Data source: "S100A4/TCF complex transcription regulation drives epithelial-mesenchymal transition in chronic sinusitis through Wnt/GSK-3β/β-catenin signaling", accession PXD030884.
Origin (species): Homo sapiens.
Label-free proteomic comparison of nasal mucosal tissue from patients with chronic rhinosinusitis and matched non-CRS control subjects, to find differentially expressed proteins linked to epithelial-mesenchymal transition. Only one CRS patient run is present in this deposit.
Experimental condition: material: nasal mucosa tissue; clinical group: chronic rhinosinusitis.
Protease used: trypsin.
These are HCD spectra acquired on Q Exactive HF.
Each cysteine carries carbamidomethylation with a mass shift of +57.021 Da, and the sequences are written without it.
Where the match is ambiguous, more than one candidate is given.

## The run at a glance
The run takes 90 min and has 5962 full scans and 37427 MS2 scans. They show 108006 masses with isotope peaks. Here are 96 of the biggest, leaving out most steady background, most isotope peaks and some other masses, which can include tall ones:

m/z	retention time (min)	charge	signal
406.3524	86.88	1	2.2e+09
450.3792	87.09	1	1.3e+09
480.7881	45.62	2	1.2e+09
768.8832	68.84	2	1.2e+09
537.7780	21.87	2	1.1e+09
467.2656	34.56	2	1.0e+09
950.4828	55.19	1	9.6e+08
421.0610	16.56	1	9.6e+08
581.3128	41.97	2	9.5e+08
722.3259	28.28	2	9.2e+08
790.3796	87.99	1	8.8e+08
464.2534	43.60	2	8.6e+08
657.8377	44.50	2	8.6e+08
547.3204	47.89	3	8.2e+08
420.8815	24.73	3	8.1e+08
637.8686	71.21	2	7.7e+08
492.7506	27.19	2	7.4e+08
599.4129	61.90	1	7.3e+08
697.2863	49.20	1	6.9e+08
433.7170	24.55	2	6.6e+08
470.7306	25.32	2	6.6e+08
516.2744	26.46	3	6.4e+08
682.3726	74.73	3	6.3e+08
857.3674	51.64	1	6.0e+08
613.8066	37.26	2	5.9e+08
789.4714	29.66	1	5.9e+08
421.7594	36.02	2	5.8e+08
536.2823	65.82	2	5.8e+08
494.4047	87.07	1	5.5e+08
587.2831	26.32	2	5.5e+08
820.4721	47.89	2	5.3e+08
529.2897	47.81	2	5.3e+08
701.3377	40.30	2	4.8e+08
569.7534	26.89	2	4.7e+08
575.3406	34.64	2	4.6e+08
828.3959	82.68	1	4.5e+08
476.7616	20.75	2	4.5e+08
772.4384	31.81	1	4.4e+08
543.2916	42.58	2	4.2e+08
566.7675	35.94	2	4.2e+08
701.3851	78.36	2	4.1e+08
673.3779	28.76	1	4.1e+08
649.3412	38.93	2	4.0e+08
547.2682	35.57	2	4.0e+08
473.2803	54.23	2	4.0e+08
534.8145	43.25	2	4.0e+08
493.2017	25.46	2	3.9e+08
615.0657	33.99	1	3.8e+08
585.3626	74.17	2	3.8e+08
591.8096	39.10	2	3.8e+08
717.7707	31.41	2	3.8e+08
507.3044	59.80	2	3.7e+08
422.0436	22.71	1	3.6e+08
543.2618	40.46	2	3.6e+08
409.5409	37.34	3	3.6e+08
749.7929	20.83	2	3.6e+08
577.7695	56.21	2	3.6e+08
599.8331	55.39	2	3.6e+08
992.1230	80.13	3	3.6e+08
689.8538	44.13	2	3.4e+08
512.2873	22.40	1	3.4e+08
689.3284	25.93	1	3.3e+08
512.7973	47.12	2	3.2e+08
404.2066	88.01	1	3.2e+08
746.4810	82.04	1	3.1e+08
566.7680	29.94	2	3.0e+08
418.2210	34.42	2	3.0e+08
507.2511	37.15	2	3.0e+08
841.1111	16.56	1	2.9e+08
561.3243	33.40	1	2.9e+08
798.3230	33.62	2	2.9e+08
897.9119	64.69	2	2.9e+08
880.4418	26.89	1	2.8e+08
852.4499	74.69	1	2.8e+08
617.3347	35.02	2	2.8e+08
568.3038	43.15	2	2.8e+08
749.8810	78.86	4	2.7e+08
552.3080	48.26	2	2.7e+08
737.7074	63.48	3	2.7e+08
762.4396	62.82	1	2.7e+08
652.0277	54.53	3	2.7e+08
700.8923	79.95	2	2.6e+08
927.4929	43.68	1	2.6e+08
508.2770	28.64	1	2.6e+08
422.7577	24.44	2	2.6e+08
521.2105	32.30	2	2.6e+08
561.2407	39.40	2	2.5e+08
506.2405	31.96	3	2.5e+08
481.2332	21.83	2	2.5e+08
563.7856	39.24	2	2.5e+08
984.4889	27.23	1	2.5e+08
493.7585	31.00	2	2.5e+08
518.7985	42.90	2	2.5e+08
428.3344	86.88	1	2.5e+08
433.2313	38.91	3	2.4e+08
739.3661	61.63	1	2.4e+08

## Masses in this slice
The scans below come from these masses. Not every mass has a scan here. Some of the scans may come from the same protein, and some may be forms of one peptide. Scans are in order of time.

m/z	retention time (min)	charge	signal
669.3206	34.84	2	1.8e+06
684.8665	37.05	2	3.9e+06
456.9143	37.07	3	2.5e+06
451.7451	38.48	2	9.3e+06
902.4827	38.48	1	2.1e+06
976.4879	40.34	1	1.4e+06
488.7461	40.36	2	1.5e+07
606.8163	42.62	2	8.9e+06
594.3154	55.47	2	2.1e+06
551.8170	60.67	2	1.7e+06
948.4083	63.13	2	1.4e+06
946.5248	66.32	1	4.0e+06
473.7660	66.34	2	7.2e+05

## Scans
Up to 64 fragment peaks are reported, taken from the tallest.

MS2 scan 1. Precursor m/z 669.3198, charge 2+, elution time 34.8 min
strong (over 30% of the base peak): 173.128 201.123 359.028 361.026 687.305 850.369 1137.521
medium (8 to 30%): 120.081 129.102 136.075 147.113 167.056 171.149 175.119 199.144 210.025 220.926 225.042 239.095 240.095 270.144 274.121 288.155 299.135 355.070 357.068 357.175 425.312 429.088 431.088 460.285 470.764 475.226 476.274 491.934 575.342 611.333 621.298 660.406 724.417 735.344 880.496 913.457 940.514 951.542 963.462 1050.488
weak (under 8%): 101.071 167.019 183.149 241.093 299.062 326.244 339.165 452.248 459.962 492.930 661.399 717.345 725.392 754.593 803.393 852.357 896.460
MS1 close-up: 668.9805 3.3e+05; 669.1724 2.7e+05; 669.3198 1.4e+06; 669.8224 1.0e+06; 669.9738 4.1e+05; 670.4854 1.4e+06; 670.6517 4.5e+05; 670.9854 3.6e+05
Putative IDs:
* TVSSLYPDGEGGR (0.99)
Annotated peaks:
687.305 y7
173.128 a2
850.369 y8
1137.521 y11
201.123 b2
475.226 y5
270.144 b3-H2O
136.075 Y immonium
288.155 b3
357.175 b4-H2O
1050.488 y10
963.462 y9
175.119 y1

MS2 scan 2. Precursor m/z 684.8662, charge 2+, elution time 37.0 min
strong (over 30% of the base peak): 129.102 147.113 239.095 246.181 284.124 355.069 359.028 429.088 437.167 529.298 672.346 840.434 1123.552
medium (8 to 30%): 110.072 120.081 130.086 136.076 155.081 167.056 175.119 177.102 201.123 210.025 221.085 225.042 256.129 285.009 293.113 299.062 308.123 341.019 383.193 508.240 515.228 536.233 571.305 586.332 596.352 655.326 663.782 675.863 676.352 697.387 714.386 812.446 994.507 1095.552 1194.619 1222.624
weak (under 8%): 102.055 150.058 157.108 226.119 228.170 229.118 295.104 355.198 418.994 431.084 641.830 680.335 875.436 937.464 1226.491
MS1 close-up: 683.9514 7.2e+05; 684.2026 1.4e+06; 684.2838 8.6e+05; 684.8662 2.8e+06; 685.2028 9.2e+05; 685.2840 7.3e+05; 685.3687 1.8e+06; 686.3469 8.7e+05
Putative IDs:
* RVTWEPAPGEVK (0.85)
* something else (0.15)
Annotated peaks:
840.434 b7
1123.552 b10
246.181 y2
529.298 y5
147.113 y1
129.102 y1-H2O
672.346 b5
284.124 int PGE
697.387 y7
1222.624 b11
130.086 y1-NH3
812.446 a7
676.352 p-NH3(2+)
383.193 int PGEV
1095.552 y10-H2O
675.863 p-H2O(2+)
1194.619 y11-H2O
994.507 b9
102.055 E immonium
228.170 y2-H2O
226.119 int APG

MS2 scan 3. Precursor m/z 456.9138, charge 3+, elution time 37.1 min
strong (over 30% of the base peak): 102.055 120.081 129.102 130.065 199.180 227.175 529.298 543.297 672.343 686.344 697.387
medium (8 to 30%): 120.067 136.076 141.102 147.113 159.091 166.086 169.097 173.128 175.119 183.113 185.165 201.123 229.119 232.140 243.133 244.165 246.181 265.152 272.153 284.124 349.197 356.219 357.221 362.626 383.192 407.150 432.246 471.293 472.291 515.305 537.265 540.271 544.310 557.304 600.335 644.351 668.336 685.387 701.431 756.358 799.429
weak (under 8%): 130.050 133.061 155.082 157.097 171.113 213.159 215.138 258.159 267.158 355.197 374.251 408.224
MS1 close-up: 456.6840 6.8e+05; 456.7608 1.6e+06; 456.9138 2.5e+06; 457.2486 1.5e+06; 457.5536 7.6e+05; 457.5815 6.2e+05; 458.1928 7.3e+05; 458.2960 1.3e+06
The same neutral mass as scan 2, at another charge and at about the same time. Recurring here: scan 2's b5, y1, y2, y5 and y7.
Putative IDs:
* RVTWEPAPGEVK (0.99)
Annotated peaks:
529.298 y5
672.343 b5
120.081 b2-NH3(2+)
543.297 b4
129.102 y1-H2O
697.387 y7
102.055 E immonium
284.124 int PGE
349.197 y7(2+)
265.152 y5(2+)
357.221 b3
383.192 int PGEV
644.351 a5
147.113 y1
515.305 a4
246.181 y2
159.091 W immonium
600.335 y6
432.246 y4
272.153 b4(2+)

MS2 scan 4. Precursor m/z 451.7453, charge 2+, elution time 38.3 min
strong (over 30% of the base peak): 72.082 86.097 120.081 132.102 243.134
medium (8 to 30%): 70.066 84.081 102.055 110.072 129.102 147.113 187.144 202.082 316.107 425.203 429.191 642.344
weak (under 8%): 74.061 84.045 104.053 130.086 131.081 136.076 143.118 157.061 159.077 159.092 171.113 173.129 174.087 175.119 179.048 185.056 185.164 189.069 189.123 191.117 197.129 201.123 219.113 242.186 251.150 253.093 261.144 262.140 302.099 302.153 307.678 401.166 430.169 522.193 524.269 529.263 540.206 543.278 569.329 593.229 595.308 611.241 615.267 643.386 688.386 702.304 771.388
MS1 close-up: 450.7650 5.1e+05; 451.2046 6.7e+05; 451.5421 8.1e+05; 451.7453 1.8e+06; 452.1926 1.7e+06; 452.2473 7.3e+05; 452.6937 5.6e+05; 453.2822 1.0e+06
Putative IDs:
* LKDEGVEL (0.90)
Annotated peaks:
86.097 L/I immonium
132.102 y1
72.082 V immonium
243.134 y2-H2O
102.055 E immonium
84.081 K-NH3 immonium
642.344 b6
84.045 E-H2O immonium
401.166 int DEGV
771.388 b7
302.099 int DEG
242.186 b2
261.144 y2
543.278 b5

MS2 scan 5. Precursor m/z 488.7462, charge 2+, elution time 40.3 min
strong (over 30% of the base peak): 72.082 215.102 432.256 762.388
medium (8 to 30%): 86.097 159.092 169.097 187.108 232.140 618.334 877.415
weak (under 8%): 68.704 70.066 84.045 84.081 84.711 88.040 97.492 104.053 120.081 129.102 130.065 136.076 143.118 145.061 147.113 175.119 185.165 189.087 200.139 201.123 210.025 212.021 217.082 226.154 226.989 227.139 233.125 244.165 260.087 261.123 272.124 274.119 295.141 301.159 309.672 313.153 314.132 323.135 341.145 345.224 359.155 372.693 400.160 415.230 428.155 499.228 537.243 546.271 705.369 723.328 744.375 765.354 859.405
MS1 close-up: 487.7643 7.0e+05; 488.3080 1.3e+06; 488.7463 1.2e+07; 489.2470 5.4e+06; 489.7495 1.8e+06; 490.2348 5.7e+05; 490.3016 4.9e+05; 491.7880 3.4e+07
Putative IDs:
* VDGSWSIGR (0.99)
Annotated peaks:
72.082 V immonium
762.388 y7
432.256 y4
215.102 b2
618.334 y5
877.415 y8
187.108 a2
86.097 L/I immonium
232.140 y2
159.092 W immonium
345.224 y3
272.124 b3
705.369 y6
175.119 y1
859.405 y8-H2O
341.145 b4-H2O
415.230 y4-NH3
359.155 b4
372.693 y7-H2O(2+)
301.159 y5-NH3(2+)
260.087 int DGS
145.061 int GS
201.123 int SI
744.375 y7-H2O
88.040 D immonium
309.672 y5(2+)
274.119 int SW

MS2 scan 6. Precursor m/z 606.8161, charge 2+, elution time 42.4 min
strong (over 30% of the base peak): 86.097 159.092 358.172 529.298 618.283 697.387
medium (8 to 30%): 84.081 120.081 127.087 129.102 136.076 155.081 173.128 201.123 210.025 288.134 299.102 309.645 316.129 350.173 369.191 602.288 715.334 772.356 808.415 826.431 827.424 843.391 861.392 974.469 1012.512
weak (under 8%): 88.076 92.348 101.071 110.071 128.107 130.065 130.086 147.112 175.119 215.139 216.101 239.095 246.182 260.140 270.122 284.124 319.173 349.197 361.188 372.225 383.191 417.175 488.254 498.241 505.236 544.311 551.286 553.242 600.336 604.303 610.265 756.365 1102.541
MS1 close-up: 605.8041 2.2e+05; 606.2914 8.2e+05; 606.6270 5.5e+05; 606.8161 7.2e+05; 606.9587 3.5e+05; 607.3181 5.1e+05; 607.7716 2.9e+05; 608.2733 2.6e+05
Relative to scan 2, this peptide measures about 156.10 Da lighter. Shared peaks include that scan's y1, y2, y5 and y7.
Putative IDs:
* VTWEPAPGEVK (0.99)
Annotated peaks:
697.387 y7
159.092 W immonium
529.298 y5
173.128 a2
369.191 b3-H2O
201.123 b2
129.102 y1-H2O
1012.512 y9
826.431 y8
84.081 K-NH3 immonium
808.415 y8-H2O
147.112 y1
349.197 y7(2+)
383.191 int PGEV
246.182 y2
417.175 int TWE
284.124 int PGE
600.336 y6
130.086 y1-NH3
551.286 int PAPGEV

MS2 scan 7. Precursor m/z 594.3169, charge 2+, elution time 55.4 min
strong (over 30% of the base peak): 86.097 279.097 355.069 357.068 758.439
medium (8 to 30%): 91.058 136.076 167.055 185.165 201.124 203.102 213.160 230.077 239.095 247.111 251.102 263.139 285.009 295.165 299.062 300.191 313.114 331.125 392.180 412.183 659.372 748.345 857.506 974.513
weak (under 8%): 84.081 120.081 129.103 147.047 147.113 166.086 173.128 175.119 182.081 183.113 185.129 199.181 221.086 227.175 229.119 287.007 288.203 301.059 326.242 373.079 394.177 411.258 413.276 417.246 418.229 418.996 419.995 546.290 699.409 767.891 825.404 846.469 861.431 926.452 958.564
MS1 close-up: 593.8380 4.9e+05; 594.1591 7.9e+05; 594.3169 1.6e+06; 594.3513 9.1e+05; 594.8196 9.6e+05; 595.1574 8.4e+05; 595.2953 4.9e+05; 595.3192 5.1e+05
Putative IDs:
* DNTVVLEELR (0.99)
Annotated peaks:
86.097 L/I immonium
758.439 y6
300.191 int TVV
659.372 y5
313.114 b3-H2O
857.506 y7
230.077 b2
331.125 b3
412.183 b4-H2O
288.203 y2
546.290 y4
958.564 y8
417.246 y3
175.119 y1
413.276 int TVVL

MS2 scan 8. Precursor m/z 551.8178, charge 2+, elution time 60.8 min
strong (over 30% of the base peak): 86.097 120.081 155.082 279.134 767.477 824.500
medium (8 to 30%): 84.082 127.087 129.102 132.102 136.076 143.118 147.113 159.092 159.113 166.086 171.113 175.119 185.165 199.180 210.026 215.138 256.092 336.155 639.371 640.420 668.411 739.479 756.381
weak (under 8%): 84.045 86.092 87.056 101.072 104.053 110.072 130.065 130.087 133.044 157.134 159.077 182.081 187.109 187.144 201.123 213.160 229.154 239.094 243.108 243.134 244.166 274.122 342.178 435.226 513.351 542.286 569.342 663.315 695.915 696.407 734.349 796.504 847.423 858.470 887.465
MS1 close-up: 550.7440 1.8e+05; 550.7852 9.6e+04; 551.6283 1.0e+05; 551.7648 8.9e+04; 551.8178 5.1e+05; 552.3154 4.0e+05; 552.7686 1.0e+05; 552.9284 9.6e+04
Putative IDs:
* RLGELVVGPY (0.98)
Annotated peaks:
86.097 L/I immonium
279.134 y2
824.500 b8
767.477 b7
155.082 int GP
336.155 y3
668.411 b6
739.479 a7
127.087 int GP-CO
136.076 Y immonium
215.138 int EL-CO
143.118 int LG-CO
171.113 int LG
185.165 int LV-CO
84.045 E-H2O immonium
569.342 b5
435.226 y4
243.134 int EL
182.081 y1
213.160 int LV
796.504 a8

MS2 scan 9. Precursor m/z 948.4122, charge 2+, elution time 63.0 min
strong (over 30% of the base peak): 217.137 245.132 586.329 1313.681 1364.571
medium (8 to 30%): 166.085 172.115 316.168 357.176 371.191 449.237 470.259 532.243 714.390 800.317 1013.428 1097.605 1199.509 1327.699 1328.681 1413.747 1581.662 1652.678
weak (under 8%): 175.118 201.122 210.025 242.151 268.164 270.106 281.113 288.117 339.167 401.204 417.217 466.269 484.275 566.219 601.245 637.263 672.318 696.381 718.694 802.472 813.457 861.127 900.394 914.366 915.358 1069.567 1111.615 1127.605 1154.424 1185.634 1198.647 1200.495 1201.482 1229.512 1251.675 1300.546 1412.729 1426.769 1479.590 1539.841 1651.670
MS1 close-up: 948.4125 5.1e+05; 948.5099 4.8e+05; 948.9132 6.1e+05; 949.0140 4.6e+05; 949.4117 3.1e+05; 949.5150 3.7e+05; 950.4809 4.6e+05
Putative IDs:
* MIATDPDDTHAYNVADF (0.70)
* something else (0.30)
Annotated peaks:
217.137 a2
245.132 b2
1364.571 y12
316.168 b3
166.085 y1
532.243 b5
281.113 y2
1479.590 y13
1651.670 y15
288.117 int ATD
417.217 b4
270.106 int ATD-H2O
566.219 int PDDTH
401.204 int IATD

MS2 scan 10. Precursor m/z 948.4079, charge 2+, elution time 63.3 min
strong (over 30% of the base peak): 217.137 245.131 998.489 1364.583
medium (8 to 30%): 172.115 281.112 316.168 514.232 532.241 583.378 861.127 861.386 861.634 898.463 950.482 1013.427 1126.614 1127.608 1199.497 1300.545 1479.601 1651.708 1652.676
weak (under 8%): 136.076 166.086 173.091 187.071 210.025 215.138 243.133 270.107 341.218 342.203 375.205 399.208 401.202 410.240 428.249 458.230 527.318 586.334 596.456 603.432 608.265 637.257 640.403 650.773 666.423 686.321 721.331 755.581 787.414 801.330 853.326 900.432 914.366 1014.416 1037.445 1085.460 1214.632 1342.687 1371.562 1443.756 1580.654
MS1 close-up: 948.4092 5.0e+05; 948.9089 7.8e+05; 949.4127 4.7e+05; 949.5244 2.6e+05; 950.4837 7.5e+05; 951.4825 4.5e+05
Putative IDs:
* MIATDPDDTHAYNVADF (0.85)
* something else (0.15)
Annotated peaks:
217.137 a2
245.131 b2
1364.583 y12
316.168 b3
532.241 b5
281.112 y2
1479.601 y13
514.232 b5-H2O
637.257 int PDDTHA
1580.654 y14
166.086 y1
401.202 int IATD
187.071 int AD
173.091 int AT
136.076 Y immonium
399.208 b4-H2O

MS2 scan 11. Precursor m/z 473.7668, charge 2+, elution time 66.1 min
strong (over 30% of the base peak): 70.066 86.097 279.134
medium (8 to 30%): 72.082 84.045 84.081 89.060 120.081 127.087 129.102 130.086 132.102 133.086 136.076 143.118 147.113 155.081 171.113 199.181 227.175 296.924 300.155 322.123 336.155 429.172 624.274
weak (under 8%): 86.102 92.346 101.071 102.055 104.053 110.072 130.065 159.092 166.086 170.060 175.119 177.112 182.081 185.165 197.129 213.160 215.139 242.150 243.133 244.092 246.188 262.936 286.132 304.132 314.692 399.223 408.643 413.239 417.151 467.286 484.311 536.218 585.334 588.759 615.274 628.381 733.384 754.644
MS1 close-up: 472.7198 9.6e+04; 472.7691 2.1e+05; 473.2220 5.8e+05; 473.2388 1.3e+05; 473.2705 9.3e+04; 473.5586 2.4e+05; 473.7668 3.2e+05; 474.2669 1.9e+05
Relative to scan 8, this peptide measures about 156.10 Da lighter. The peaks in common include scan 8's y1, y2 and y3. Moved by the same mass: that scan's b5 to 413.239 (b4 here).
Putative IDs:
* LGELVVGPY (0.99)
Annotated peaks:
86.097 L/I immonium
70.066 P immonium
279.134 y2
143.118 a2
336.155 y3
300.155 b3
72.082 V immonium
155.081 int GP
171.113 b2
127.087 int GP-CO
136.076 Y immonium
84.045 E-H2O immonium
243.133 int EL
413.239 b4
185.165 int LV-CO
399.223 int GELV
213.160 int LV
102.055 E immonium
182.081 y1
215.139 int EL-CO

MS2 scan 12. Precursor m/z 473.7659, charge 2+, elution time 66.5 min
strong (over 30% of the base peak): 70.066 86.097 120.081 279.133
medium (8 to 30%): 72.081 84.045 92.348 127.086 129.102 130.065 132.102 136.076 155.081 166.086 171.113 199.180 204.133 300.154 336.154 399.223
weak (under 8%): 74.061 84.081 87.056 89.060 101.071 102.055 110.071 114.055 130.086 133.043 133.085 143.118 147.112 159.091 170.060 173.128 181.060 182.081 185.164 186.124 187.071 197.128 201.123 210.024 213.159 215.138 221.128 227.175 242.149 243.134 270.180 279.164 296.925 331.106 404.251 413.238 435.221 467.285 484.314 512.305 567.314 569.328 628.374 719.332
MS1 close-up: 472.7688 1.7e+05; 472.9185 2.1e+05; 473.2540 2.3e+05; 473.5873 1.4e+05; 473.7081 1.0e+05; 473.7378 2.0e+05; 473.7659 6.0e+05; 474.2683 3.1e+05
Same precursor as scan 11 and at about the same time. The peaks in common include scan 11's b2, b3, b4, y1, y2 and y3.
Putative IDs:
* LGELVVGPY (0.99)
Annotated peaks:
86.097 L/I immonium
70.066 P immonium
279.133 y2
336.154 y3
155.081 int GP
300.154 b3
72.081 V immonium
136.076 Y immonium
127.086 int GP-CO
171.113 b2
84.045 E-H2O immonium
399.223 int GELV
102.055 E immonium
243.134 int EL
143.118 a2
413.238 b4
512.305 b5
182.081 y1
484.314 a5
215.138 int EL-CO
187.071 int GE
435.221 y4
213.159 int LV
185.164 int LV-CO

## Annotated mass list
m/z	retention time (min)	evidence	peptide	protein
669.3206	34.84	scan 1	TVSSLYPDGEGGR	COL12A1
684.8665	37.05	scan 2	RVTWEPAPGEVK	COL12A1
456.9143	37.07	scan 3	RVTWEPAPGEVK	COL12A1
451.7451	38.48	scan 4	LKDEGVEL	COL12A1
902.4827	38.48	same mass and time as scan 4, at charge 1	LKDEGVEL	COL12A1
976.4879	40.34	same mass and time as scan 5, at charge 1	VDGSWSIGR	COL12A1 (or a close relative)
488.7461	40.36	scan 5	VDGSWSIGR	COL12A1 (or a close relative)
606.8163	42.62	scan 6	VTWEPAPGEVK	COL12A1
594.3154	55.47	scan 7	DNTVVLEELR	COL12A1
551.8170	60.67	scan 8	RLGELVVGPY	COL12A1
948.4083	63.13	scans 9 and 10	MIATDPDDTHAYNVADF	COL12A1
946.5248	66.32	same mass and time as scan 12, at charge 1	LGELVVGPY	COL12A1
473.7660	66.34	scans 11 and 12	LGELVVGPY	COL12A1

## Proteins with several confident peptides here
- Scans 1, 2, 3, 4, 5, 6, 7, 8, 10, 11 and 12: 9 peptides of Collagen alpha-1(XII) chain (COL12A1, Q99715). These scans cover residues 1104-1115, 1129-1148, 1204-1212, 1323-1330, 1345-1361 and 1822-1834 of its 3063 residues. 1 of the peptides could also come from a close relative. Scan 9 may belong here too.